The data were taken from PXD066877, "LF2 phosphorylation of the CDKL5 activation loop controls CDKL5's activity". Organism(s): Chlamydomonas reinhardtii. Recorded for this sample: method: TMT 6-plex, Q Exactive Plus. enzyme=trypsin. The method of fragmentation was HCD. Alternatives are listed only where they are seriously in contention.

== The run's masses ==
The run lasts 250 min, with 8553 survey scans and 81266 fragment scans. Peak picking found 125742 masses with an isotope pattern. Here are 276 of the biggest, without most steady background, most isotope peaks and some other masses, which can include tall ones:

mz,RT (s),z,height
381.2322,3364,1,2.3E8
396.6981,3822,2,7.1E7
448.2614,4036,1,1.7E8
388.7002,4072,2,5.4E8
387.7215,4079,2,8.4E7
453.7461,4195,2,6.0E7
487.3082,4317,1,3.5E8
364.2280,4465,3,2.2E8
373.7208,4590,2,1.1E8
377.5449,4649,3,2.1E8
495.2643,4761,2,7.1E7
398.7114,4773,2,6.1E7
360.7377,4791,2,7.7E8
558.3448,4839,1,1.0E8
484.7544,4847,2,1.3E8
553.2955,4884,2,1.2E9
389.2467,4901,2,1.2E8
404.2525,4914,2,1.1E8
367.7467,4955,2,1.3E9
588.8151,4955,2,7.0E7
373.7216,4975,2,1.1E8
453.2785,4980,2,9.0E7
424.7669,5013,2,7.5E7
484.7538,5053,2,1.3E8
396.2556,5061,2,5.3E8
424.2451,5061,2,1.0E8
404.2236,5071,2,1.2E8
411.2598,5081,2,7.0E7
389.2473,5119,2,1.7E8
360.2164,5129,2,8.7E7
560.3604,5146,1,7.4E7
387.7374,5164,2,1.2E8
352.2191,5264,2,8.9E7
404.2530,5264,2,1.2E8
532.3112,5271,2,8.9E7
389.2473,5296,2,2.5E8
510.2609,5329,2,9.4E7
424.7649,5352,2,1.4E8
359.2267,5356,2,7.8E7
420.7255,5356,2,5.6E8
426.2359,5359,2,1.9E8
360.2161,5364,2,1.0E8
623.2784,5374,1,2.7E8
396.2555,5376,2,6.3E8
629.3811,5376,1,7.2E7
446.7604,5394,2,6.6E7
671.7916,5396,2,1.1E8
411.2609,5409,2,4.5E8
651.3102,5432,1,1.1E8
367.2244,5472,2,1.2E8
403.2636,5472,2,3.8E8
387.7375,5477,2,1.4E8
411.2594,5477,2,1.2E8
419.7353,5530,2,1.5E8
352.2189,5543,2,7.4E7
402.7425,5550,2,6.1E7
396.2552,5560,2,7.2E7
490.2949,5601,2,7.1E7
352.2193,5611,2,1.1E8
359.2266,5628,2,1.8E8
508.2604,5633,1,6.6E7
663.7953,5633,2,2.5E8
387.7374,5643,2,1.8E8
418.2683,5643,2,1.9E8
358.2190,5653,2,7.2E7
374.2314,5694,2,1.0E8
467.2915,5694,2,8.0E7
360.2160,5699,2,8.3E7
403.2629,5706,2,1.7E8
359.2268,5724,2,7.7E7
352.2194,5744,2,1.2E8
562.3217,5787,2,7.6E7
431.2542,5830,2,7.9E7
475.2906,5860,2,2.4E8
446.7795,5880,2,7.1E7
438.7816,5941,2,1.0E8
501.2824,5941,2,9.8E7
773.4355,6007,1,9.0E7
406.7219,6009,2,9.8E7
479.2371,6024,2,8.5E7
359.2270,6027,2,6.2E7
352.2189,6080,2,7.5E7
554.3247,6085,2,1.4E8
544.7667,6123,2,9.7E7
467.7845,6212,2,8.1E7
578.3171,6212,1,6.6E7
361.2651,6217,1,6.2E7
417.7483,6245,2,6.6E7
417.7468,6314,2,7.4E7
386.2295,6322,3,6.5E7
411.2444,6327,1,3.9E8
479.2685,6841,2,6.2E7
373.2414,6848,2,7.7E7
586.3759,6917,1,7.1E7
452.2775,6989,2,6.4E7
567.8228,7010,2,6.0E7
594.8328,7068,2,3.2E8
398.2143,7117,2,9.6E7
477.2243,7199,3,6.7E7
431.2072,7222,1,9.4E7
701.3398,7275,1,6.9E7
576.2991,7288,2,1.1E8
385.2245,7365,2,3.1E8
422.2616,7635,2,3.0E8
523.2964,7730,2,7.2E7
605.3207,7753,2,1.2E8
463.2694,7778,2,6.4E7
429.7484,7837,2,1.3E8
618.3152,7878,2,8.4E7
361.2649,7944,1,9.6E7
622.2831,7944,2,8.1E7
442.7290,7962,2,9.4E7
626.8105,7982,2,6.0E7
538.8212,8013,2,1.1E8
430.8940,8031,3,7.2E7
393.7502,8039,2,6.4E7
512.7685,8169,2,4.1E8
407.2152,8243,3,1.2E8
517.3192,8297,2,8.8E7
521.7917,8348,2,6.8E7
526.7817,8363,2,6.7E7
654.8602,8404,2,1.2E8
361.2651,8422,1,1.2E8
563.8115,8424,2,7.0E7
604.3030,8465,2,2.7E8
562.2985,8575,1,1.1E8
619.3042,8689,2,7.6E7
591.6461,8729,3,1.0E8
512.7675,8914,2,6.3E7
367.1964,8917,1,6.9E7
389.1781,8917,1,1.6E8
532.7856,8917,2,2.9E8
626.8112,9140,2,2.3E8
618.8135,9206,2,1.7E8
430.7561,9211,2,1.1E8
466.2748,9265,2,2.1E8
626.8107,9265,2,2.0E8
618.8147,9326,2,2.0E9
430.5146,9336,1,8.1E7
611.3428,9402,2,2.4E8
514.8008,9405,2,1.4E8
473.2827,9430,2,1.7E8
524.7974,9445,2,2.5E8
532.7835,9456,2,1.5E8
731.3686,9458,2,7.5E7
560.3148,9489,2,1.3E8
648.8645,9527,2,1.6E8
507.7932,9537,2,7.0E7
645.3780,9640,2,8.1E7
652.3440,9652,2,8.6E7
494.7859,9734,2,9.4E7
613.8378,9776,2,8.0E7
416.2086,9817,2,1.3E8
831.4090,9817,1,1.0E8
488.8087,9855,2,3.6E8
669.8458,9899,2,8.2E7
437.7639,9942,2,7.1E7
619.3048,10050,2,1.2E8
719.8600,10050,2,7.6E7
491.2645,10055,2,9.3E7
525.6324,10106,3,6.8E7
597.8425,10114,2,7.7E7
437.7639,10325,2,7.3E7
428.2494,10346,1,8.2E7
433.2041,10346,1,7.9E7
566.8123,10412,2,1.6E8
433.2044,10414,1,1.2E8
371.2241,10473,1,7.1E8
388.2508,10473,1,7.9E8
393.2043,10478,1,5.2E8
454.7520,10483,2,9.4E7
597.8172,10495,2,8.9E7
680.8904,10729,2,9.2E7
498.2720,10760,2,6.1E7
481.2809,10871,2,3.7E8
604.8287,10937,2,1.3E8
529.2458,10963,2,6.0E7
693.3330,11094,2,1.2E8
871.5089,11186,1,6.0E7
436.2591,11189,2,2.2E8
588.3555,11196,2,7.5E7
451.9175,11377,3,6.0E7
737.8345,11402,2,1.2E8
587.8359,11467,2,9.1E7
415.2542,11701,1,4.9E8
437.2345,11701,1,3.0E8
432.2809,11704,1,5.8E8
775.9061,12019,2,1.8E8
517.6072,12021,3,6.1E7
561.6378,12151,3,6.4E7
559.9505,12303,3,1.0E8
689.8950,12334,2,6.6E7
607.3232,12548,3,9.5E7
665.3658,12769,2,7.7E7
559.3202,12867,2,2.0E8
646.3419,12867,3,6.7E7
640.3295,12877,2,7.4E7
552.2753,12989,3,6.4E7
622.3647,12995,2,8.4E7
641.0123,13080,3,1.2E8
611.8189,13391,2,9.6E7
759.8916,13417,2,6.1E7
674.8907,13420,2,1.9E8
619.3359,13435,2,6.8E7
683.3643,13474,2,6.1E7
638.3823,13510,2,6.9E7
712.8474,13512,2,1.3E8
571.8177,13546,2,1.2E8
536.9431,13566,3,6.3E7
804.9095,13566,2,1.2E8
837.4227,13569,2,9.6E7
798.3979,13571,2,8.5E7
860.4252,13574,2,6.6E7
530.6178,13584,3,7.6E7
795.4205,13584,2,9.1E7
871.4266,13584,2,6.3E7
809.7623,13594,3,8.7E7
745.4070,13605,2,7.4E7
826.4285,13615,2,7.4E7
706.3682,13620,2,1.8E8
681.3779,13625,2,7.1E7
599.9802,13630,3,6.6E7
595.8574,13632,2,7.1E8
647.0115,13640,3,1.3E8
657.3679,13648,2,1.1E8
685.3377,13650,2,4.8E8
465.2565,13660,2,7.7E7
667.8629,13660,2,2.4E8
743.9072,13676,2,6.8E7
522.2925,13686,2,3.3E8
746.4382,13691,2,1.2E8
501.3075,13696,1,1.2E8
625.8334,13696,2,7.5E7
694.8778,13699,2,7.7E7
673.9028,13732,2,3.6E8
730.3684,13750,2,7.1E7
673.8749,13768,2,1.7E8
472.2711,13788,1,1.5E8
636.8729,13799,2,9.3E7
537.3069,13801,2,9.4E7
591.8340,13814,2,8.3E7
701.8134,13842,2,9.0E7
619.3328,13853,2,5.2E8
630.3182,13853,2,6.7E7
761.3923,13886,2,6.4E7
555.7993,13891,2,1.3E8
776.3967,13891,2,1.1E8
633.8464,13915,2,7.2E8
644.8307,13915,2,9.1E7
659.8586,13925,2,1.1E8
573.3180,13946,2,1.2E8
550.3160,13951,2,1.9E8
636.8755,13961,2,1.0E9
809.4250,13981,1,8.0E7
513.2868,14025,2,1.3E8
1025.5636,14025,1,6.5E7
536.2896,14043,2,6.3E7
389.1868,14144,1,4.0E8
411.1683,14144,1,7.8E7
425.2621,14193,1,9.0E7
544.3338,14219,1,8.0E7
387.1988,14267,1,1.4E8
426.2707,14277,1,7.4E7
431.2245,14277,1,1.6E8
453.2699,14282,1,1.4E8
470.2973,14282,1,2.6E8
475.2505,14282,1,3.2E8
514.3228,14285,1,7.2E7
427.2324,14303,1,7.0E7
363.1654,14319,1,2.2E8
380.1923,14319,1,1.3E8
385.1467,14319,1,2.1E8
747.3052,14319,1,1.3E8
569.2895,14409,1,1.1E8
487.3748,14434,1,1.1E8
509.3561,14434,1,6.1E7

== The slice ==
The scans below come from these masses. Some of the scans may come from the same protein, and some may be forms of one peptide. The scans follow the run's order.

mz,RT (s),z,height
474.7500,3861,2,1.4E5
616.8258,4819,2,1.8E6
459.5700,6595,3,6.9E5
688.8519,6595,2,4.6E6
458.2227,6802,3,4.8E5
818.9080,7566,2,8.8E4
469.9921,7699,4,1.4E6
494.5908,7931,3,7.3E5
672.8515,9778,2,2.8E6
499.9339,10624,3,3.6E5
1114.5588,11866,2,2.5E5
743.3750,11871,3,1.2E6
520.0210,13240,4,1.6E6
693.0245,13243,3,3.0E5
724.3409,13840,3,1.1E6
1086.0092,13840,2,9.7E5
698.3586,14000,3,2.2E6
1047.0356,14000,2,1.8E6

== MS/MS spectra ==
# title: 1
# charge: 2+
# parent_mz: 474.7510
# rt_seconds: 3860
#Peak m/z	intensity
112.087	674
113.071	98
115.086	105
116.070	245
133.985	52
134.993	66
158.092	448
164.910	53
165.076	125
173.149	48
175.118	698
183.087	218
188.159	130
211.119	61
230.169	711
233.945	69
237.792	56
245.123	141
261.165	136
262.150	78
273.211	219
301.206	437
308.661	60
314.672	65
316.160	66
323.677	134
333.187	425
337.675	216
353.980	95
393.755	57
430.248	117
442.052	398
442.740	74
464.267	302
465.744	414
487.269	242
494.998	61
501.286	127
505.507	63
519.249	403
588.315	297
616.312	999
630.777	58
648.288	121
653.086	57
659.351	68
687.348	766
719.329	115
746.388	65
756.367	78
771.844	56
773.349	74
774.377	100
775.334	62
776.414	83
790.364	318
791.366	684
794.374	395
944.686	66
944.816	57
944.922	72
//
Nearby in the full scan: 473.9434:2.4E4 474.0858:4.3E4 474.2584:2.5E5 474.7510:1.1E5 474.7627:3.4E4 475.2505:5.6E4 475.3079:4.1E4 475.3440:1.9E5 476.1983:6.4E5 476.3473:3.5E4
Top hit: [TMT6plex]-AEGEASR
Certainty: 80%
Protein: Uncharacterized protein (CHLRE_04g216000v5, A0A2K3DTQ6), if the peptide is right
Peak labels: y1 (175.118); y2 (262.150); y3 (333.187); y5 (519.249); y6 (648.288); b1 (301.206); b2 (430.248); b3 (487.269); b4 (616.312); b5 (687.348); b6 (774.377); y1-17 (158.092); y2-17 (245.123); y3-17 (316.160); b6-18 (756.367); a1 (273.211); a4 (588.315); a5 (659.351); a6 (746.388); precursor-18^2 (465.744); imm(R-17) (112.087); tag ion (230.169)

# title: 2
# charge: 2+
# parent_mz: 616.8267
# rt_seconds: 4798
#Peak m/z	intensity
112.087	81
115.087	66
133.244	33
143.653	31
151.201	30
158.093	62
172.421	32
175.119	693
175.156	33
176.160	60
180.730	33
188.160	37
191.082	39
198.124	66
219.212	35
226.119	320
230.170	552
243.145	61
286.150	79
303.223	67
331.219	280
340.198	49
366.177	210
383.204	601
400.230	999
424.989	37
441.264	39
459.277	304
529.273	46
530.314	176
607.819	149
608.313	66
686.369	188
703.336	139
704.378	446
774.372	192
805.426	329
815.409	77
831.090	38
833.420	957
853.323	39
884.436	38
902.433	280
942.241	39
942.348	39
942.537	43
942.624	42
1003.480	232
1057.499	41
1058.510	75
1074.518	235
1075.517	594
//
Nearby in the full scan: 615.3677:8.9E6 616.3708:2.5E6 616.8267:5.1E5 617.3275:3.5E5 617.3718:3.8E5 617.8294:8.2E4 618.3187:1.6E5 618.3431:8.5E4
Top hit: [TMT6plex]-TQASSEPQR
Certainty: 99%
Protein: Uncharacterized protein (CHLRE_04g216000v5, A0A2K3DTQ6)
Peak labels: y1 (175.119); y3 (400.230); y4 (529.273); y6 (703.336); y7 (774.372); y8 (902.433); b1 (331.219); b2 (459.277); b3 (530.314); b5 (704.378); b6 (833.420); y1-17 (158.093); y2-17 (286.150); y3-17 (383.204); b2-18 (441.264); b5-18 (686.369); b6-18 (815.409); a1 (303.223); a6 (805.426); precursor-18^2 (607.819); precursor-17^2 (608.313); int PQ-28 (198.124); int PQ (226.119); imm(R-17) (112.087); tag ion (230.170)

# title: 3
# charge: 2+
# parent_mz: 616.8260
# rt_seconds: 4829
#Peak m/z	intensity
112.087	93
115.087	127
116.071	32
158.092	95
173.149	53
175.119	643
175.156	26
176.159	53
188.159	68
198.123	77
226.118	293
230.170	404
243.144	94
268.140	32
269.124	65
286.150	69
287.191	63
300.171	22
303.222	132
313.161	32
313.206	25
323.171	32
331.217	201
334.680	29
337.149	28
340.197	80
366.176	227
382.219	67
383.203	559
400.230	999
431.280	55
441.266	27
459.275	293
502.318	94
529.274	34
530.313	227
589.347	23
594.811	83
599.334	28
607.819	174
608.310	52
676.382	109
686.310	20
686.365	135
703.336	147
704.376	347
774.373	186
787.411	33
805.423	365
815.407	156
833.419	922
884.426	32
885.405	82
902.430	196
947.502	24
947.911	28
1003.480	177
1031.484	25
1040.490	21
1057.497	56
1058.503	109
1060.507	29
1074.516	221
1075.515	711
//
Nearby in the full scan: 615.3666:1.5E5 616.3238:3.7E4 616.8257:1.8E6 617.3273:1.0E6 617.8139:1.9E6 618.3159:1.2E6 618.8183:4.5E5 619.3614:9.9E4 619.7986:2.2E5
Same precursor as scan 2. Shared peaks include scan 2's b5, b6, y1, y3, y4, y6, y7 and y8.
Top hit: [TMT6plex]-TQASSEPQR
Certainty: 99%
Protein: Uncharacterized protein (CHLRE_04g216000v5, A0A2K3DTQ6)
Peak labels: y1 (175.119); y3 (400.230); y4 (529.274); y6 (703.336); y7 (774.373); y8 (902.430); b1 (331.217); b2 (459.275); b3 (530.313); b5 (704.376); b6 (833.419); y1-17 (158.092); y2-17 (286.150); y3-18 (382.219); y3-17 (383.203); y6-17 (686.310); y8-18 (884.426); y8-17 (885.405); b2-18 (441.266); b4-18 (599.334); b5-18 (686.365); b6-18 (815.407); a1 (303.222); a2 (431.280); a3 (502.318); a5 (676.382); a6 (805.423); precursor-18^2 (607.819); precursor-17^2 (608.310); int PQ-28 (198.123); int PQ (226.118); imm(R-17) (112.087); tag ion (230.170)

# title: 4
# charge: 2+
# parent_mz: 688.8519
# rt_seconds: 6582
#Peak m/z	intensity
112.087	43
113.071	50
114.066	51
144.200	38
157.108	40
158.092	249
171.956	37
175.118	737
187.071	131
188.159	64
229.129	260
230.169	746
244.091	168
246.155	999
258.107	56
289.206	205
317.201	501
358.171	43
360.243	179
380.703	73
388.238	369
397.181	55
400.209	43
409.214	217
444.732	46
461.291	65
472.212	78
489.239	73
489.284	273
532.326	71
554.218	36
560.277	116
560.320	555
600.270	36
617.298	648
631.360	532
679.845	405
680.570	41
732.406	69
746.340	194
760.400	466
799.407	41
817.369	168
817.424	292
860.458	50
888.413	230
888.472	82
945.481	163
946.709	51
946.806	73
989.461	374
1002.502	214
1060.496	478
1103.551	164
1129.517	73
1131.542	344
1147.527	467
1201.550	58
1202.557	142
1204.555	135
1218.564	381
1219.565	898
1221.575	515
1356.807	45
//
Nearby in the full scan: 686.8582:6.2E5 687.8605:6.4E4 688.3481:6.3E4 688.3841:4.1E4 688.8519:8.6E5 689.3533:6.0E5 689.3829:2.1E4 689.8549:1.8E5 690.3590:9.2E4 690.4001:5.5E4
Top hit: [TMT6plex]-SATAAEGAGGEAR
Certainty: 99%
Protein: Cilia- and flagella-associated protein 251 (CFAP251, A8IRK7)
Peak labels: y1 (175.118); y2 (246.155); y5 (489.239); y6 (560.277); y7 (617.298); y8 (746.340); y9 (817.369); y10 (888.413); y11 (989.461); y12 (1060.496); b1 (317.201); b2 (388.238); b3 (489.284); b4 (560.320); b5 (631.360); b6 (760.400); b7 (817.424); b9 (945.481); b10 (1002.502); b11 (1131.542); y1-18 (157.108); y1-17 (158.092); y2-17 (229.129); y3-17 (358.171); y5-17 (472.212); y7-17 (600.270); b7-18 (799.407); a1 (289.206); a2 (360.243); a3 (461.291); a4 (532.326); a6 (732.406); a11 (1103.551); precursor-18^2 (679.845); int EG (187.071); int GGE (244.091); int AEG (258.107); imm(R-17) (112.087); tag ion (230.169)

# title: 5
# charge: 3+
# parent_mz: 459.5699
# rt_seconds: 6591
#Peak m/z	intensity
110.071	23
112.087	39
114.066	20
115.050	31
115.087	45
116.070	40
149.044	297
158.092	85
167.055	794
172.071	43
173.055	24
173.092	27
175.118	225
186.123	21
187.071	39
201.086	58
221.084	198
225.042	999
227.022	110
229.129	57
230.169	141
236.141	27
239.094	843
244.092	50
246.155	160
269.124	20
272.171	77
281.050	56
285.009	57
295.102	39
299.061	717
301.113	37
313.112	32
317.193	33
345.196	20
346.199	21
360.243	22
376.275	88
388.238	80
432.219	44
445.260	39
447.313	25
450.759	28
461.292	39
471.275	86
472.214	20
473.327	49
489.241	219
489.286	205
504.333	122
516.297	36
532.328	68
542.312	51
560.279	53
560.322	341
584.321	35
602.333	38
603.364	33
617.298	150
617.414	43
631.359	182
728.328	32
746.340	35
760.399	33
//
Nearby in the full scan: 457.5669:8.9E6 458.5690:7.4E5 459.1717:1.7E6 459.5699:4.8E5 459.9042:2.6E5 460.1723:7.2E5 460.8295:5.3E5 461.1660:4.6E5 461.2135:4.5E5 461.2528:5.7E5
Same neutral mass as scan 4, in a different charge state and at about the same time. Shared peaks include that scan's b5, b6, y1, y2, y5, y6, y7 and y8.
Top hit: [TMT6plex]-SATAAEGAGGEAR
Certainty: 99%
Protein: Cilia- and flagella-associated protein 251 (CFAP251, A8IRK7)
Peak labels: y1 (175.118); y2 (246.155); y4 (432.219); y5 (489.241); y6 (560.279); y7 (617.298); y8 (746.340); b2 (388.238); b3 (489.286); b4 (560.322); b5 (631.359); b6 (760.399); y1-17 (158.092); y2-17 (229.129); y5-17 (472.214); y8-18 (728.328); b3-18 (471.275); b4-18 (542.312); a2 (360.243); a3 (461.292); a4 (532.328); a5 (603.364); int GGE (244.092); imm(R-17) (112.087); tag ion (230.169)

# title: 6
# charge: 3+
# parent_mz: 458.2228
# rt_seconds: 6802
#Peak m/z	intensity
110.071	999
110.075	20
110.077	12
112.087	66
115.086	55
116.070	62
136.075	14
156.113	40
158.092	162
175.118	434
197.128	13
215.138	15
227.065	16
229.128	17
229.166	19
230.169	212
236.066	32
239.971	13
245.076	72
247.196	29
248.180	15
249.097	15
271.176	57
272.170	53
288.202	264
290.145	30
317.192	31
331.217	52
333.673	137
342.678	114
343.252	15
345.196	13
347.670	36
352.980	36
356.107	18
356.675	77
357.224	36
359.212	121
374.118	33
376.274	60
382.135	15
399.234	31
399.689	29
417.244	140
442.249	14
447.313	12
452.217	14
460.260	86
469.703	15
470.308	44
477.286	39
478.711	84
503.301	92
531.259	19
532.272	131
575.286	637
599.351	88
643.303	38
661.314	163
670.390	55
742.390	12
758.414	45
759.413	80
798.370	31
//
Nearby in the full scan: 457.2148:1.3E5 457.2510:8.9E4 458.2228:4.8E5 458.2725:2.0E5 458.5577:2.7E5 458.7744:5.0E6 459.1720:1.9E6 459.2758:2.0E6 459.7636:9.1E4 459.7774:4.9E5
Top hit: [TMT6plex]-ETDHEDELR
Certainty: 99%
Protein: Calmodulin (P04352)
Peak labels: y1 (175.118); y2 (288.202); y3 (417.244); y4 (532.272); y5 (661.314); y6 (798.370); y6^2 (399.689); b1 (359.212); b2 (460.260); b3 (575.286); b4^2 (356.675); b6^2 (478.711); y1-17 (158.092); y2-17 (271.176); y3-18 (399.234); y5-18 (643.303); b2-18 (442.249); b4-18^2 (347.670); b6-18^2 (469.703); a1 (331.217); precursor-18^3 (452.217); int ED-18 (227.065); int ED (245.076); int EDE-18 (356.107); int EDE (374.118); int DHE (382.135); imm(H) (110.071); imm(R-17) (112.087); tag ion (230.169)

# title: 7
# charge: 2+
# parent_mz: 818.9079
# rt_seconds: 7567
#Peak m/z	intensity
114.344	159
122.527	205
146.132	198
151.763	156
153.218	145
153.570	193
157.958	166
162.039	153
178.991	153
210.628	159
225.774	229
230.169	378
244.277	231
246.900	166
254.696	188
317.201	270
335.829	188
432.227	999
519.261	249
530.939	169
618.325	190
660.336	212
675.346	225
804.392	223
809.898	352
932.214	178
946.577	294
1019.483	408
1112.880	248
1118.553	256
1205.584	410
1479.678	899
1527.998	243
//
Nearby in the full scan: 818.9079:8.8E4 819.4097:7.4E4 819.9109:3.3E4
Top hit: [TMT6plex]-SDSVGSAGSAAGAQSR
Certainty: 90%
Protein: Uncharacterized protein (CHLRE_04g216000v5, A0A2K3DTQ6)
Peak labels: y7 (660.336); y9 (804.392); y12 (1019.483); y13 (1118.553); y14 (1205.584); b1 (317.201); b2 (432.227); b3 (519.261); b4 (618.325); b5 (675.346); precursor-18^2 (809.898); tag ion (230.169)

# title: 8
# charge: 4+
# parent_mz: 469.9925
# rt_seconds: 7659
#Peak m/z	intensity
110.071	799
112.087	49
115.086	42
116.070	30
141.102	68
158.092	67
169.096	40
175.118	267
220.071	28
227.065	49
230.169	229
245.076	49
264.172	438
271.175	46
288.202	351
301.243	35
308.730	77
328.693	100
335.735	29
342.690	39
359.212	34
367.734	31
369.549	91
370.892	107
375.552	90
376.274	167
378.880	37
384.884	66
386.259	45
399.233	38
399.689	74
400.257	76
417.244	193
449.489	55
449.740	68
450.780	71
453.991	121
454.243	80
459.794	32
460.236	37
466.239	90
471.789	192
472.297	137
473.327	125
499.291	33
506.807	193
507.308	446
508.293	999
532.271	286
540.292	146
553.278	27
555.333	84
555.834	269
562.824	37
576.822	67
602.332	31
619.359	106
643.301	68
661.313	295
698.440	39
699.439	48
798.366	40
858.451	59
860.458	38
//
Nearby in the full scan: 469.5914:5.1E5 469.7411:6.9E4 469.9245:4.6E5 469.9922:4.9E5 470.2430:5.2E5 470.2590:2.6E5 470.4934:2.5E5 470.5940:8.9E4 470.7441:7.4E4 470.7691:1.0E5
Against scan 6, this peptide measures about 504.29 Da heavier. The peaks in common include scan 6's y1, y2, y3, y4, y5, y6 and y6^2.
Top hit: [TMT6plex]-M[Oxidation]K[TMT6plex]ETDHEDELR
Certainty: 99%
Protein: Calmodulin (P04352)
Peak labels: y1 (175.118); y2 (288.202); y3 (417.244); y4 (532.271); y5 (661.313); y6 (798.366); y6^2 (399.689); b2^2 (367.734); b5^2 (540.292); y1-17 (158.092); y2-17 (271.175); y3-18 (399.233); y5-18 (643.301); precursor-64^4 (453.991); imm(H) (110.071); imm(R-17) (112.087); tag ion (230.169); precursor-64^4+i (454.243)

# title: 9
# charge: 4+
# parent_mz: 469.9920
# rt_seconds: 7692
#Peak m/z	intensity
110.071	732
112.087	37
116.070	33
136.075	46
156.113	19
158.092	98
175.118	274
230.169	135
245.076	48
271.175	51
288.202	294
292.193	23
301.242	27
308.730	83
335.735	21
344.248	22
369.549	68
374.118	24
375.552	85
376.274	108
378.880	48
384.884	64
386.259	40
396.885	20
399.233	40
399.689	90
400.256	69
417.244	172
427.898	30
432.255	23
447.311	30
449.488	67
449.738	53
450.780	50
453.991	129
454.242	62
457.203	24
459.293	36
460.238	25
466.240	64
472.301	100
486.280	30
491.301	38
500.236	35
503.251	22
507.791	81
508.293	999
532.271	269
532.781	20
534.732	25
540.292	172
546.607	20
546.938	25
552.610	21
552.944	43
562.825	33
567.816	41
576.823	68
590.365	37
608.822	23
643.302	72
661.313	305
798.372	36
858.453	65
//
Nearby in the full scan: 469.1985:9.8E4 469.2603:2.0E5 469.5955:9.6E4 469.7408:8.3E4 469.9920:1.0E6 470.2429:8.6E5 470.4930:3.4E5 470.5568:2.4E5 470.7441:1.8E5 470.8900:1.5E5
The same precursor as scan 8. Shared peaks include scan 8's b5^2, y1, y2, y3, y4, y5, y6 and y6^2.
Top hit: [TMT6plex]-M[Oxidation]K[TMT6plex]ETDHEDELR
Certainty: 99%
Protein: Calmodulin (P04352)
Peak labels: y1 (175.118); y2 (288.202); y3 (417.244); y4 (532.271); y5 (661.313); y6 (798.372); y6^2 (399.689); y7^2 (457.203); b3^2 (432.255); b5^2 (540.292); b6^2 (608.822); y1-17 (158.092); y2-17 (271.175); y3-18 (399.233); y5-18 (643.302); precursor-64^4 (453.991); int ED (245.076); int EDE (374.118); imm(H) (110.071); imm(R-17) (112.087); tag ion (230.169); precursor-64^4+i (454.242)

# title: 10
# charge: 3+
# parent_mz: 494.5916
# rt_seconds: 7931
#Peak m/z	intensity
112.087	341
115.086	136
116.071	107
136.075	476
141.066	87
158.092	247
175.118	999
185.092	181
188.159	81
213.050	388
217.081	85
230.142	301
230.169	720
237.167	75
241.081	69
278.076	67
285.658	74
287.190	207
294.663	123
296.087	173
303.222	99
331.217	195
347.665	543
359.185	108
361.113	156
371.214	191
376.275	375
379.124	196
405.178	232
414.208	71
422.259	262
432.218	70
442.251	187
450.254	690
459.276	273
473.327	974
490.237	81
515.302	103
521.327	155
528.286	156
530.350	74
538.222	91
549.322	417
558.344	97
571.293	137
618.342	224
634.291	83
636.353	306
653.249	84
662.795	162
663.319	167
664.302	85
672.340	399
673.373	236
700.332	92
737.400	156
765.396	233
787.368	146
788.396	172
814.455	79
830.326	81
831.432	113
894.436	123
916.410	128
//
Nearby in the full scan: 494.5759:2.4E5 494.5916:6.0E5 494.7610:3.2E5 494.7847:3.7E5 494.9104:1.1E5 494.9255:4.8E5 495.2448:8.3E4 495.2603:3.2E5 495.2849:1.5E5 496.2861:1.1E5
Top hit: [TMT6plex]-GYVSEEEAGRR
Certainty: 99%
Protein: Protochlorophyllide reductase, chloroplastic (PORA, Q39617)
Peak labels: y1 (175.118); y2 (331.217); y4 (459.276); y4^2 (230.142); y5^2 (294.663); y6^2 (359.185); b1 (287.190); b2 (450.254); b3 (549.322); b4 (636.353); b5 (765.396); b6 (894.436); y1-17 (158.092); y3-17 (371.214); y4-17 (442.251); y5-17 (571.293); y5-18^2 (285.658); y6-17 (700.332); y8-17 (916.410); b4-18 (618.342); a2 (422.259); a3 (521.327); a5 (737.400); int SE (217.081); int EAGR (414.208); imm(R-17) (112.087); imm(Y) (136.075); tag ion (230.169)

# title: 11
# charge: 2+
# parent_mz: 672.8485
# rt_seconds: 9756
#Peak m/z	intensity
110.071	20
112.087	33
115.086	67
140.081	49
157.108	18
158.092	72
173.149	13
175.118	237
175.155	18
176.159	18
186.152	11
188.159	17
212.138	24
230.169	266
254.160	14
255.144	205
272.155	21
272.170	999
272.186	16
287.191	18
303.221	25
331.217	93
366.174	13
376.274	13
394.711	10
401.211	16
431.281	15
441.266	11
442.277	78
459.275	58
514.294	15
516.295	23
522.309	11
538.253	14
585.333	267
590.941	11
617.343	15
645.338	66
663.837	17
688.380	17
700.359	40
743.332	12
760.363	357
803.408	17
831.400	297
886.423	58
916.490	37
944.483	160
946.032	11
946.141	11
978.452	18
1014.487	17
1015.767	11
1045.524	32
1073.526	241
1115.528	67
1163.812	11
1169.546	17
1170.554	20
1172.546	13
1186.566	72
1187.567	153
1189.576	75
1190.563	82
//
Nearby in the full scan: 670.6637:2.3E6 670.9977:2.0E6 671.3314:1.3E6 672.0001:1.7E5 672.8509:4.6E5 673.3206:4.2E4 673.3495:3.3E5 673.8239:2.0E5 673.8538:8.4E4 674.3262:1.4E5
Top hit: [TMT6plex]-TQGEDALEPR
Certainty: 99%
Protein: Cilia- and flagella-associated protein 251 (CFAP251, A8IRK7)
Peak labels: y1 (175.118); y2 (272.170); y3 (401.211); y4 (514.294); y5 (585.333); y6 (700.359); y8 (886.423); y9 (1014.487); b1 (331.217); b2 (459.275); b3 (516.295); b4 (645.338); b5 (760.363); b6 (831.400); b7 (944.483); b8 (1073.526); y1-18 (157.108); y1-17 (158.092); y2-18 (254.160); y2-17 (255.144); b2-18 (441.266); b5-17 (743.332); a1 (303.221); a2 (431.281); a4 (617.343); a6 (803.408); a7 (916.490); precursor-18^2 (663.837); imm(R-17) (112.087); tag ion (230.169)

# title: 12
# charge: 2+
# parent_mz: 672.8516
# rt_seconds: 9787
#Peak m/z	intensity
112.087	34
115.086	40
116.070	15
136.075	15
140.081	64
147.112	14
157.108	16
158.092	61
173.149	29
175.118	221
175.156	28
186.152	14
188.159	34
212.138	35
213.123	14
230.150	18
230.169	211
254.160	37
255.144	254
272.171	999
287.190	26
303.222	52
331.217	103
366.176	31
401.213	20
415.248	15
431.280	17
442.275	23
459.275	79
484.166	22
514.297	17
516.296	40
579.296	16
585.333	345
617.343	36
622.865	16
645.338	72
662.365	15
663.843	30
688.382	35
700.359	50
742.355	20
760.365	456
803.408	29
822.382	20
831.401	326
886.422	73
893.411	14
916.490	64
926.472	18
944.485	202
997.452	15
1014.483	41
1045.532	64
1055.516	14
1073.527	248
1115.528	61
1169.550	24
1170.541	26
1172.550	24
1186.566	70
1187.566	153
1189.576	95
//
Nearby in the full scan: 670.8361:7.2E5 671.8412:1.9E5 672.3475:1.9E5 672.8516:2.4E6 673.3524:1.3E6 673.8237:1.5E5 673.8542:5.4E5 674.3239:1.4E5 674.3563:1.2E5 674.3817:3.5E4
The same precursor as scan 11. Recurring here: scan 11's y1, y2, y3, y4, y5, y6, y8 and y9.
Top hit: [TMT6plex]-TQGEDALEPR
Certainty: 99%
Protein: Cilia- and flagella-associated protein 251 (CFAP251, A8IRK7)
Peak labels: y1 (175.118); y2 (272.171); y3 (401.213); y4 (514.297); y5 (585.333); y6 (700.359); y8 (886.422); y9 (1014.483); b1 (331.217); b2 (459.275); b3 (516.296); b4 (645.338); b5 (760.365); b6 (831.401); b7 (944.485); b8 (1073.527); y1-18 (157.108); y1-17 (158.092); y2-18 (254.160); y2-17 (255.144); y9-17 (997.452); b5-18 (742.355); b7-18 (926.472); b8-18 (1055.516); a1 (303.222); a2 (431.280); a4 (617.343); a6 (803.408); a7 (916.490); a8 (1045.532); precursor-18^2 (663.843); imm(R-17) (112.087); tag ion (230.169)

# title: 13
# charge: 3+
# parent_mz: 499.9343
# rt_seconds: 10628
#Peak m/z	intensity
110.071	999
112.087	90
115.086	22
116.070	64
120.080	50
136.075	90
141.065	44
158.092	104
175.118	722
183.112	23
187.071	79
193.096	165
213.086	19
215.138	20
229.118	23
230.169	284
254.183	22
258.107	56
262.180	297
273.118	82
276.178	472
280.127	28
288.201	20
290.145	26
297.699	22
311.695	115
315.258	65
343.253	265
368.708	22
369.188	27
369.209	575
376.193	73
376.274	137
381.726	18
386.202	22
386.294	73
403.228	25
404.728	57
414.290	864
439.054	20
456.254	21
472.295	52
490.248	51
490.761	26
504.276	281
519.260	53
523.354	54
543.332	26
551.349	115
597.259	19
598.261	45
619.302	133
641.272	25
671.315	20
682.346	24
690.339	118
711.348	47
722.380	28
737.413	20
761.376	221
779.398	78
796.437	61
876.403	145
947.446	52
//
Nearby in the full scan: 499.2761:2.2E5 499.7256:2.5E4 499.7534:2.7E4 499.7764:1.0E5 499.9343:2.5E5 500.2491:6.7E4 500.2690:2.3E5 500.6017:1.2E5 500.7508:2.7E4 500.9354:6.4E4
Top hit: [TMT6plex]-LAHADAADTLN[Deamidated]R
Certainty: 99%
Protein: Cilia- and flagella-associated protein 251 (CFAP251, A8IRK7)
Peak labels: y1 (175.118); y2 (290.145); y3 (403.228); y4 (504.276); y5 (619.302); y6 (690.339); y7 (761.376); y8 (876.403); y9 (947.446); b1 (343.253); b2 (414.290); b3 (551.349); b3^2 (276.178); b4^2 (311.695); b5 (737.413); b5^2 (369.209); b6^2 (404.728); y1-17 (158.092); y2-17 (273.118); y3-17 (386.202); a1 (315.258); a2 (386.294); a3 (523.354); int AD (187.071); int TL (215.138); int LN[Deamidated] (229.118); int ADA (258.107); imm(H) (110.071); imm(R-17) (112.087); tag ion (230.169)

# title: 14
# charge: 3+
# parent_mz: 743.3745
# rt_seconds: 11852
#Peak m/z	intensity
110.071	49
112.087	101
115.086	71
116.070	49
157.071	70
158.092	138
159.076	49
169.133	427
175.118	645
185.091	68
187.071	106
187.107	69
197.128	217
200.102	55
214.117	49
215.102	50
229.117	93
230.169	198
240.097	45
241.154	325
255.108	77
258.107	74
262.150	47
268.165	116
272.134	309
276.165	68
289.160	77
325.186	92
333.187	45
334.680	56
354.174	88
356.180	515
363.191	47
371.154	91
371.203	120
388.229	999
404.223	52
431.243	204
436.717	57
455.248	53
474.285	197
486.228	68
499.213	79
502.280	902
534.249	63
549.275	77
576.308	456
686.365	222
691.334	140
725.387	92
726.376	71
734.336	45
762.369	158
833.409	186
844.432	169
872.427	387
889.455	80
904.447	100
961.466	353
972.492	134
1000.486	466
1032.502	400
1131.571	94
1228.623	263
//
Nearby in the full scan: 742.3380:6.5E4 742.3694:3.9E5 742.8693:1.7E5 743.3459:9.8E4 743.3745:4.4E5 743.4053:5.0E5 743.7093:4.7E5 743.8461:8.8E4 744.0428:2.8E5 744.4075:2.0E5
Top hit: [TMT6plex]-GGSAPSGEQPVAGAAADATAASR
Certainty: 99%
Protein: Uncharacterized protein (CHLRE_04g216000v5, A0A2K3DTQ6)
Peak labels: y1 (175.118); y2 (262.150); y3 (333.187); y4 (404.223); y6 (576.308); y7 (691.334); y8 (762.369); y9 (833.409); y10 (904.447); y11 (961.466); y12 (1032.502); y13 (1131.571); y14 (1228.623); b3 (431.243); b4 (502.280); b6 (686.365); b8 (872.427); b9 (1000.486); y1-17 (158.092); a4 (474.285); a8 (844.432); a9 (972.492); int SA (159.076); int PV-28 (169.133); int PS (185.091); int GE (187.071); int PV (197.128); int AGA (200.102); int AAA (214.117); int EQ-18 (240.097); int EQ (258.107); int PVA (268.165); int QPV (325.186); int PSGE (371.154); int PSGEQ (499.213); imm(R-17) (112.087); tag ion (230.169)

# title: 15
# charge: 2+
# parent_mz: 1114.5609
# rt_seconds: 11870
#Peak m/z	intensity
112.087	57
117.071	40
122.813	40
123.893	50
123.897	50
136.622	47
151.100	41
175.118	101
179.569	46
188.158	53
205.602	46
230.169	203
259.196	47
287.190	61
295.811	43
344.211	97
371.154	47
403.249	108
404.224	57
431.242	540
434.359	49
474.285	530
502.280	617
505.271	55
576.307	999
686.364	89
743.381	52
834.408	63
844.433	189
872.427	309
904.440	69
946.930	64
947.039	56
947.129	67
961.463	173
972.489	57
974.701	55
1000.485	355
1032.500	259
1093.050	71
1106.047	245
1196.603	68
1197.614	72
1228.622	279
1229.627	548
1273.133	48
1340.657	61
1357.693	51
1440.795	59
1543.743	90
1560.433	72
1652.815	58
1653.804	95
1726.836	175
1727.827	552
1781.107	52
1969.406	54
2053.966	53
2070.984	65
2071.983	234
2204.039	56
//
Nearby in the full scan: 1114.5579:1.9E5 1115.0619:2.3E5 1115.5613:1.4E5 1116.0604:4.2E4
The same neutral mass as scan 14, at another charge and at about the same time. Recurring here: that scan's b9, y1, y4, y6, y10, y11, y12 and y14.
Top hit: [TMT6plex]-GGSAPSGEQPVAGAAADATAASR
Certainty: 99%
Protein: Uncharacterized protein (CHLRE_04g216000v5, A0A2K3DTQ6)
Peak labels: y1 (175.118); y4 (404.224); y5 (505.271); y6 (576.307); y10 (904.440); y11 (961.463); y12 (1032.500); y14 (1228.622); y19 (1726.836); b1 (287.190); b2 (344.211); b3 (431.242); b4 (502.280); b6 (686.364); b7 (743.381); b8 (872.427); b9 (1000.485); b11 (1196.603); a1 (259.196); a3 (403.249); a4 (474.285); a8 (844.433); a9 (972.489); precursor-17^2 (1106.047); int PSGE (371.154); imm(R-17) (112.087); tag ion (230.169); b11+i (1197.614)

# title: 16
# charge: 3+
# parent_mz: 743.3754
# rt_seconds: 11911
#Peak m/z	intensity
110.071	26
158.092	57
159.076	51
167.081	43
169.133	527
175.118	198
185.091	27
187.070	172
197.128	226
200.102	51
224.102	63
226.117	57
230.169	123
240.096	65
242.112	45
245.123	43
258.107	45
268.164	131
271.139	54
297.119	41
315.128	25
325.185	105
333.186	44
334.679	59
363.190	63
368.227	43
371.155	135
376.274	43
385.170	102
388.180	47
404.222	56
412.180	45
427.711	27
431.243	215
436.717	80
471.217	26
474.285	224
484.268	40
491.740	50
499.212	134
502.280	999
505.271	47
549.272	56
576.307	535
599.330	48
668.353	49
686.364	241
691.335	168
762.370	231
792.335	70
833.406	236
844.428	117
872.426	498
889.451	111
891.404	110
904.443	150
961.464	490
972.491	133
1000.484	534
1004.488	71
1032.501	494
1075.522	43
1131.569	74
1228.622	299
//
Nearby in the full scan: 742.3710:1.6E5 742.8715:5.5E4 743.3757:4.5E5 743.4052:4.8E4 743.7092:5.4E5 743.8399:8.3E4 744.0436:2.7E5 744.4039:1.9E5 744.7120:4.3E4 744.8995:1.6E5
The same precursor as scan 14. Recurring here: that scan's y7, y8, y9, y10, y11, y12, y13 and y14.
Top hit: [TMT6plex]-GGSAPSGEQPVAGAAADATAASR
Certainty: 99%
Protein: Uncharacterized protein (CHLRE_04g216000v5, A0A2K3DTQ6)
Peak labels: y1 (175.118); y3 (333.186); y4 (404.222); y5 (505.271); y6 (576.307); y7 (691.335); y8 (762.370); y9 (833.406); y10 (904.443); y11 (961.464); y12 (1032.501); y13 (1131.569); y14 (1228.622); b3 (431.243); b4 (502.280); b5 (599.330); b6 (686.364); b8 (872.426); b9 (1000.484); y1-17 (158.092); y2-17 (245.123); b4-18 (484.268); b6-18 (668.353); a4 (474.285); a8 (844.428); a9 (972.491); int SA (159.076); int PS-18 (167.081); int PV-28 (169.133); int PS (185.091); int GE (187.070); int PV (197.128); int AGA (200.102); int PSG-18 (224.102); int QP (226.117); int EQ-18 (240.096); int PSG (242.112); int EQ (258.107); int PVA (268.164); int AGAA (271.139); int GEQ-18 (297.119); int GEQ (315.128); int QPV (325.185); int PSGE (371.155); int GEQP (412.180); int PSGEQ (499.212); tag ion (230.169)

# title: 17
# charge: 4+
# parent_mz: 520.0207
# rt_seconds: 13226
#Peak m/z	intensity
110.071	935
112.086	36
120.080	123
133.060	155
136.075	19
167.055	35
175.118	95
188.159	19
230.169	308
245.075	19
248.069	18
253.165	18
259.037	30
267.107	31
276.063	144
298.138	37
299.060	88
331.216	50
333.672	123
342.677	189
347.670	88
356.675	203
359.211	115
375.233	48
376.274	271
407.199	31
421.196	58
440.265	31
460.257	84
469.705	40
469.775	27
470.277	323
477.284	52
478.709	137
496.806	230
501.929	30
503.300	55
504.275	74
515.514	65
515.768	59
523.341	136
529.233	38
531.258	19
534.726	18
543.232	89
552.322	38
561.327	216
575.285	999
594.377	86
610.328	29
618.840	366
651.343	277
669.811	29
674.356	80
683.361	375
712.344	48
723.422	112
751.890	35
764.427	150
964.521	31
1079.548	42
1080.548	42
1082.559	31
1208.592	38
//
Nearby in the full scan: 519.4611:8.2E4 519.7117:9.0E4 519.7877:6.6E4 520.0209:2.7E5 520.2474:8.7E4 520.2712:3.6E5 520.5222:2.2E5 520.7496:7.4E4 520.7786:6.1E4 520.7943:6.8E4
Relative to scan 6, this peptide measures about 704.41 Da heavier. Shared peaks include that scan's b1, b2, b3, b4^2 and b6^2. Shifted by that mass, divided by the ion's charge: scan 6's y6^2 to 751.890 (y10^2 here).
Top hit: [TMT6plex]-ETDHEDELREAFK[TMT6plex]
Certainty: 99%
Protein: Calmodulin (P04352)
Peak labels: y1 (376.274); y2 (523.341); y3 (594.377); y4 (723.422); y5^2 (440.265); y6^2 (496.806); y7^2 (561.327); y8^2 (618.840); y9^2 (683.361); y10^2 (751.890); b1 (359.211); b2 (460.257); b3 (575.285); b4 (712.344); b4^2 (356.675); b5^2 (421.196); b6^2 (478.709); b7^2 (543.232); y7-18^2 (552.322); y8-17^2 (610.328); y9-18^2 (674.356); b4-18^2 (347.670); b6-18^2 (469.705); a1 (331.216); precursor-18^4 (515.514); int ED (245.075); int HE (267.107); imm(H) (110.071); imm(R-17) (112.086); imm(F) (120.080); tag ion (230.169); precursor-18^4+i (515.768)

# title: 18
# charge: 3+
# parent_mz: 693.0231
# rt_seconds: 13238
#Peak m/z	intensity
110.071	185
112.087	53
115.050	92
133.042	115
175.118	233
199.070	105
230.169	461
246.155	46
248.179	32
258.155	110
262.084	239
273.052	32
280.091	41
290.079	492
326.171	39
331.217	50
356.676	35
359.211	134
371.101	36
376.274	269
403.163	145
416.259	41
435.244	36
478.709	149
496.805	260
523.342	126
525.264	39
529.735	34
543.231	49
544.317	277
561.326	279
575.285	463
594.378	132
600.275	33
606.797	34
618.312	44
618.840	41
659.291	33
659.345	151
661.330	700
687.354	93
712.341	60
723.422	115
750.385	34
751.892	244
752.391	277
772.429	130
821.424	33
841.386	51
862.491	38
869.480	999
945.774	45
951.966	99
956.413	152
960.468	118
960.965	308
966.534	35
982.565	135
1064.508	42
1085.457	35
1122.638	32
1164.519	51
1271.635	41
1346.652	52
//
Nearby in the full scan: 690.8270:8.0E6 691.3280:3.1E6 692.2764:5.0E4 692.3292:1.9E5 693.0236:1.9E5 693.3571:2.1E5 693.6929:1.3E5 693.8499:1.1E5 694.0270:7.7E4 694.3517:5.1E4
Same neutral mass as scan 17, in a different charge state and at about the same time. Recurring here: scan 17's y1, y2, y3, y4, y6^2, y7^2, y8^2 and y10^2.
Top hit: [TMT6plex]-ETDHEDELREAFK[TMT6plex]
Certainty: 99%
Protein: Calmodulin (P04352)
Peak labels: y1 (376.274); y2 (523.342); y3 (594.378); y4 (723.422); y6^2 (496.805); y7^2 (561.326); y8^2 (618.840); y10^2 (751.892); b1 (359.211); b3 (575.285); b4 (712.341); b4^2 (356.676); b5 (841.386); b6 (956.413); b6^2 (478.709); b7 (1085.457); b7^2 (543.231); y5-17 (862.491); a1 (331.217); imm(H) (110.071); imm(R-17) (112.087); tag ion (230.169); y10^2+i (752.391)

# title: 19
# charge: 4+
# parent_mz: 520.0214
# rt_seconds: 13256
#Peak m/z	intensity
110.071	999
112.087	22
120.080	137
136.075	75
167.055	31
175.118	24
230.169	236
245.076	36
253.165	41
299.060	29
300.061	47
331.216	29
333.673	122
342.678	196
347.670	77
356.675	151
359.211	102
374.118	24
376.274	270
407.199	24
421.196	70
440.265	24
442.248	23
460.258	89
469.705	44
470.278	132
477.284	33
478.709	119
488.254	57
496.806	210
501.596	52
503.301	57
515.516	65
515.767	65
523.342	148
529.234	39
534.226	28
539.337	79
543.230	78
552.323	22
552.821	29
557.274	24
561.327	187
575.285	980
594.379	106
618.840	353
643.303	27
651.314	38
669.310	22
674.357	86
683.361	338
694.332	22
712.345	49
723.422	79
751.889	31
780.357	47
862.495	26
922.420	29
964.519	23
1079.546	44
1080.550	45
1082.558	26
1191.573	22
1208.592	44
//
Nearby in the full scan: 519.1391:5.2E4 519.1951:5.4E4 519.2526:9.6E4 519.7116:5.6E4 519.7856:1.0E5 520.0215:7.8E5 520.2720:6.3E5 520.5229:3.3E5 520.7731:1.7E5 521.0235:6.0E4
Same precursor as scan 17. The peaks in common include that scan's y3, y4, y5^2, y6^2, y7^2, y8^2, y9^2 and y10^2.
Top hit: [TMT6plex]-ETDHEDELREAFK[TMT6plex]
Certainty: 99%
Protein: Calmodulin (P04352)
Peak labels: y1 (376.274); y2 (523.342); y3 (594.379); y4 (723.422); y5^2 (440.265); y6^2 (496.806); y7^2 (561.327); y8^2 (618.840); y9^2 (683.361); y10^2 (751.889); y10^3 (501.596); b1 (359.211); b2 (460.258); b3 (575.285); b4 (712.345); b4^2 (356.675); b5^2 (421.196); b6^2 (478.709); b7^2 (543.230); y5-17 (862.495); y7-18^2 (552.323); y9-18^2 (674.357); b2-18 (442.248); b3-18 (557.274); b4-18 (694.332); b4-18^2 (347.670); b6-18^2 (469.705); b7-18^2 (534.226); b9-17^2 (669.310); a1 (331.216); precursor-18^4 (515.516); precursor-17^4 (515.767); int ED (245.076); int EDE (374.118); imm(H) (110.071); imm(R-17) (112.087); imm(F) (120.080); tag ion (230.169); y7-18^2+i (552.821)

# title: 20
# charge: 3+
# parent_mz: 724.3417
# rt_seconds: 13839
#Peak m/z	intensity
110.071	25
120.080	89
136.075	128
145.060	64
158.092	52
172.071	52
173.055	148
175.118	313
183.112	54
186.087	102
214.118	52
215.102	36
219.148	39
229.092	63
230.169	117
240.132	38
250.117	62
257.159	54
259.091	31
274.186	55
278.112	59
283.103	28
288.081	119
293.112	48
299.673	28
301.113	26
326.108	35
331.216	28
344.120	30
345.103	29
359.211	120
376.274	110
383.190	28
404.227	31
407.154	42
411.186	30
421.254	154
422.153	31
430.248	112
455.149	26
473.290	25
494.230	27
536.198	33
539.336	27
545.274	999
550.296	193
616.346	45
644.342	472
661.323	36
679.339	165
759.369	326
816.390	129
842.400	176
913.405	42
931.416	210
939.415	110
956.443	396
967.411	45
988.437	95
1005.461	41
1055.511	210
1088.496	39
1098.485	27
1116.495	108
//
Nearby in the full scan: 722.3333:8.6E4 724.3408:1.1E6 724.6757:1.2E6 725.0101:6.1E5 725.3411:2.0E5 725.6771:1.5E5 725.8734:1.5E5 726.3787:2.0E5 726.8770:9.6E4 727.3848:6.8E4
Top hit: [TMT6plex]-EADVDGDGQVNYEEFVR
Certainty: 99%
Protein: Calmodulin (P04352)
Peak labels: y1 (175.118); y2 (274.186); y3 (421.254); y4 (550.296); y5 (679.339); y6 (842.400); y7 (956.443); y8 (1055.511); b1 (359.211); b2 (430.248); b3 (545.274); b4 (644.342); b5 (759.369); b6 (816.390); b7 (931.416); b8 (988.437); b9 (1116.495); y1-17 (158.092); y2-17 (257.159); y3-17 (404.227); y5-18 (661.323); y7-17 (939.415); b7-18 (913.405); b9-18 (1098.485); a1 (331.216); a4 (616.346); a9 (1088.496); int DG-28 (145.060); int DG (173.055); int GQ (186.087); int VN (214.118); int DV (215.102); int NY-28 (250.117); int EE (259.091); int NY (278.112); int DGD (288.081); int YE (293.112); int DGQ (301.113); int DGDG (345.103); int NYE (407.154); int YEE (422.153); int NYEE (536.198); imm(F) (120.080); imm(Y) (136.075); tag ion (230.169)

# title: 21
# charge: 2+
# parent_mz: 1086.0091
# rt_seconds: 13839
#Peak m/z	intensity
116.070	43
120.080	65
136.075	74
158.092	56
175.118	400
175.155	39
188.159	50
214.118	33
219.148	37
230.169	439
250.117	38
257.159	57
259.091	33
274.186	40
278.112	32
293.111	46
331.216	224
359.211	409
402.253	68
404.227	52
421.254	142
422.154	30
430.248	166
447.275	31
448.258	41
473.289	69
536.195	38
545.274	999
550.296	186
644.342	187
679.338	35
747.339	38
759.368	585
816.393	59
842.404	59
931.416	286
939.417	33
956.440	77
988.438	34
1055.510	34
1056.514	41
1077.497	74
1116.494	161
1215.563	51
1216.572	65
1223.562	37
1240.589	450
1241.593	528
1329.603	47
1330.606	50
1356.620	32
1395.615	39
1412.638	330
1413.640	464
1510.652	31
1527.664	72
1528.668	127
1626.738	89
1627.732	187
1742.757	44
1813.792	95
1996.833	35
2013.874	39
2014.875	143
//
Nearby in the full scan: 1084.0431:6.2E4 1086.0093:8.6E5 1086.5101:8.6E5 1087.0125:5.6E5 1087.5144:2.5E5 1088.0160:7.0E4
The same neutral mass as scan 20, at another charge and at about the same time. Shared peaks include scan 20's y1, y2, y3, y4, y5, y6, y7 and y8.
Top hit: [TMT6plex]-EADVDGDGQVNYEEFVR
Certainty: 99%
Protein: Calmodulin (P04352)
Peak labels: y1 (175.118); y2 (274.186); y3 (421.254); y4 (550.296); y5 (679.338); y6 (842.404); y7 (956.440); y8 (1055.510); y10 (1240.589); y12 (1412.638); y13 (1527.664); y14 (1626.738); b1 (359.211); b2 (430.248); b3 (545.274); b4 (644.342); b5 (759.368); b6 (816.393); b7 (931.416); b8 (988.438); b9 (1116.494); b10 (1215.563); b11 (1329.603); y1-17 (158.092); y2-17 (257.159); y3-17 (404.227); y7-17 (939.417); y10-17 (1223.562); y12-17 (1395.615); a1 (331.216); a2 (402.253); precursor-17^2 (1077.497); int VN (214.118); int NY-28 (250.117); int EE (259.091); int NY (278.112); int YE (293.111); int YEE (422.154); int NYEE (536.195); imm(F) (120.080); imm(Y) (136.075); tag ion (230.169); y8+i (1056.514); b10+i (1216.572); y10+i (1241.593); b11+i (1330.606); y12+i (1413.640); y13+i (1528.668)

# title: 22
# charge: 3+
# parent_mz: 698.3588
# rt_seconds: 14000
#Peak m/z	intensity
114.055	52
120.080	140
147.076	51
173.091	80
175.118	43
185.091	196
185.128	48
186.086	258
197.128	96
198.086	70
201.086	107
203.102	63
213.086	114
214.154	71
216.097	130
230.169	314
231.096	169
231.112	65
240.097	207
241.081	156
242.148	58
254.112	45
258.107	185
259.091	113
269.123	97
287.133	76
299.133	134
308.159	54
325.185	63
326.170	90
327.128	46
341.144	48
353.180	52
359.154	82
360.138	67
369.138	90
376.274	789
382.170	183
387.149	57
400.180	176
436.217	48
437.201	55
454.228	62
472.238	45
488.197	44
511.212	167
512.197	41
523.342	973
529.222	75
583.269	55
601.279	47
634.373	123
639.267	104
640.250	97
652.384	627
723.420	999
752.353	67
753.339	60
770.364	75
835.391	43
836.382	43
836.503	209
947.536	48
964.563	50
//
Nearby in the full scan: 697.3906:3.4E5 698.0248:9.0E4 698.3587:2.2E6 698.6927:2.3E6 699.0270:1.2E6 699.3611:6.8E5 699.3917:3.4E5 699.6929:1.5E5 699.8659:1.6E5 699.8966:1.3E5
Top hit: [Acetyl]-AANTEQLTEEQIAEFK[TMT6plex]
Certainty: 99%
Protein: Calmodulin (P04352)
Peak labels: y1 (376.274); y2 (523.342); y3 (652.384); y4 (723.420); y5 (836.503); y6 (964.563); b1 (114.055); b2 (185.091); b3 (299.133); b4 (400.180); b5 (529.222); b7 (770.364); y3-18 (634.373); y6-17 (947.536); b4-18 (382.170); b5-18 (511.212); b5-17 (512.197); b6-18 (639.267); b6-17 (640.250); b7-18 (752.353); b7-17 (753.339); int AE-28 (173.091); int IA (185.128); int AN (186.086); int NT-18 (198.086); int AE (201.086); int TE-28 (203.102); int TE-18 (213.086); int QL-28 (214.154); int NT (216.097); int TE (231.096); int EQ-18 (240.097); int EE-18 (241.081); int QL (242.148); int EQ (258.107); int EE (259.091); int ANT-18 (269.123); int ANT (287.133); int TEQ-18 (341.144); int TEQ (359.154); int TEE (360.138); int EEQ-18 (369.138); int EEQ (387.149); int TEQL (472.238); int TEEQ (488.197); imm(F) (120.080); tag ion (230.169)

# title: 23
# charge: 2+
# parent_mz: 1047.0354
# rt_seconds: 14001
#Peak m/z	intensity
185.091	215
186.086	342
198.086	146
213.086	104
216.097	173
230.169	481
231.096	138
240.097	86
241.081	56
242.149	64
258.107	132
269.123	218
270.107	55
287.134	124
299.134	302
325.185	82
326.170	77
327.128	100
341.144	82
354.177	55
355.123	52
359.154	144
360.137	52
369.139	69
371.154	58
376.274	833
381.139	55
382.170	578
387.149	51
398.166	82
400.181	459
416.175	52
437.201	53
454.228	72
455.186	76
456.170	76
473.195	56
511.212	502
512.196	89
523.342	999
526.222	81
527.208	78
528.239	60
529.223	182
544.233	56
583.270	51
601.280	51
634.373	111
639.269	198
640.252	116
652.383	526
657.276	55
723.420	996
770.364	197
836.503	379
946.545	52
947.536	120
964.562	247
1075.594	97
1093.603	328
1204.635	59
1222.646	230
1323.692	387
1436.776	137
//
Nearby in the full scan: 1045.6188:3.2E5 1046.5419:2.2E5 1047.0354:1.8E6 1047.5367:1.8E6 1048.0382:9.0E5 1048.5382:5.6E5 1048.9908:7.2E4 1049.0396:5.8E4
Same neutral mass as scan 22, in a different charge state and at about the same time. Recurring here: that scan's b5, b7, y1, y2, y3, y4, y5 and y6.
Top hit: [Acetyl]-AANTEQLTEEQIAEFK[TMT6plex]
Certainty: 99%
Protein: Calmodulin (P04352)
Peak labels: y1 (376.274); y2 (523.342); y3 (652.383); y4 (723.420); y5 (836.503); y6 (964.562); y7 (1093.603); y8 (1222.646); y9 (1323.692); y10 (1436.776); b2 (185.091); b3 (299.134); b4 (400.181); b5 (529.223); b6 (657.276); b7 (770.364); y3-18 (634.373); y6-18 (946.545); y6-17 (947.536); y7-18 (1075.594); y8-18 (1204.635); b4-18 (382.170); b5-18 (511.212); b5-17 (512.196); b6-18 (639.269); b6-17 (640.252); int AN (186.086); int NT-18 (198.086); int TE-18 (213.086); int NT (216.097); int TE (231.096); int EQ-18 (240.097); int QL (242.149); int EQ (258.107); int ANT-18 (269.123); int ANT (287.134); int TEQ-18 (341.144); int TEQ (359.154); int TEE (360.137); int EEQ-18 (369.139); int EEQ (387.149); int ANTE (416.175); int NTEQ (473.195); tag ion (230.169)

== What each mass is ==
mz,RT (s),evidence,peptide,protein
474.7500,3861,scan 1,[TMT6plex]-AEGEASR (uncertain),"Uncharacterized protein (A0A2K3DTQ6), if the peptide is right"
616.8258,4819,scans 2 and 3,[TMT6plex]-TQASSEPQR,Uncharacterized protein (A0A2K3DTQ6)
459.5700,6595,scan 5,[TMT6plex]-SATAAEGAGGEAR,CFAP251
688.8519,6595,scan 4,[TMT6plex]-SATAAEGAGGEAR,CFAP251
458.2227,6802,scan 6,[TMT6plex]-ETDHEDELR,Calmodulin (P04352)
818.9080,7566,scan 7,[TMT6plex]-SDSVGSAGSAAGAQSR,Uncharacterized protein (A0A2K3DTQ6)
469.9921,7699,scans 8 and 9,[TMT6plex]-M[Oxidation]K[TMT6plex]ETDHEDELR,Calmodulin (P04352)
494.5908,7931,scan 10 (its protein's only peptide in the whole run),[TMT6plex]-GYVSEEEAGRR,PORA (rests on one peptide)
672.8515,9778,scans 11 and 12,[TMT6plex]-TQGEDALEPR,CFAP251
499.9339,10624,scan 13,[TMT6plex]-LAHADAADTLN[Deamidated]R,CFAP251
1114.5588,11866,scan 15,[TMT6plex]-GGSAPSGEQPVAGAAADATAASR,Uncharacterized protein (A0A2K3DTQ6)
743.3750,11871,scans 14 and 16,[TMT6plex]-GGSAPSGEQPVAGAAADATAASR,Uncharacterized protein (A0A2K3DTQ6)
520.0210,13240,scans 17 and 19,[TMT6plex]-ETDHEDELREAFK[TMT6plex],Calmodulin (P04352)
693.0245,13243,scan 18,[TMT6plex]-ETDHEDELREAFK[TMT6plex],Calmodulin (P04352)
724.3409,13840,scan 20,[TMT6plex]-EADVDGDGQVNYEEFVR,Calmodulin (P04352)
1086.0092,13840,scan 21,[TMT6plex]-EADVDGDGQVNYEEFVR,Calmodulin (P04352)
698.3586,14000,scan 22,[Acetyl]-AANTEQLTEEQIAEFK[TMT6plex],Calmodulin (P04352)
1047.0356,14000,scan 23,[Acetyl]-AANTEQLTEEQIAEFK[TMT6plex],Calmodulin (P04352)

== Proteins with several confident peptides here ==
- Scans 2, 3, 7, 14, 15 and 16: 3 peptides of Uncharacterized protein (CHLRE_04g216000v5, A0A2K3DTQ6). These scans cover residues 703-725, 739-747 and 801-816 of its 897 residues. Scan 1 may belong here too.
- Scans 4, 5, 11, 12 and 13: 3 peptides of Cilia- and flagella-associated protein 251 (CFAP251, A8IRK7). These scans cover residues 329-340, 612-624 and 649-658 of its 815 residues.
- Scans 6, 8, 9, 17, 18, 19, 20, 21, 22 and 23: 5 peptides of Calmodulin (P04352). These scans cover residues 2-17, 80-94 and 131-147 of its 163 residues.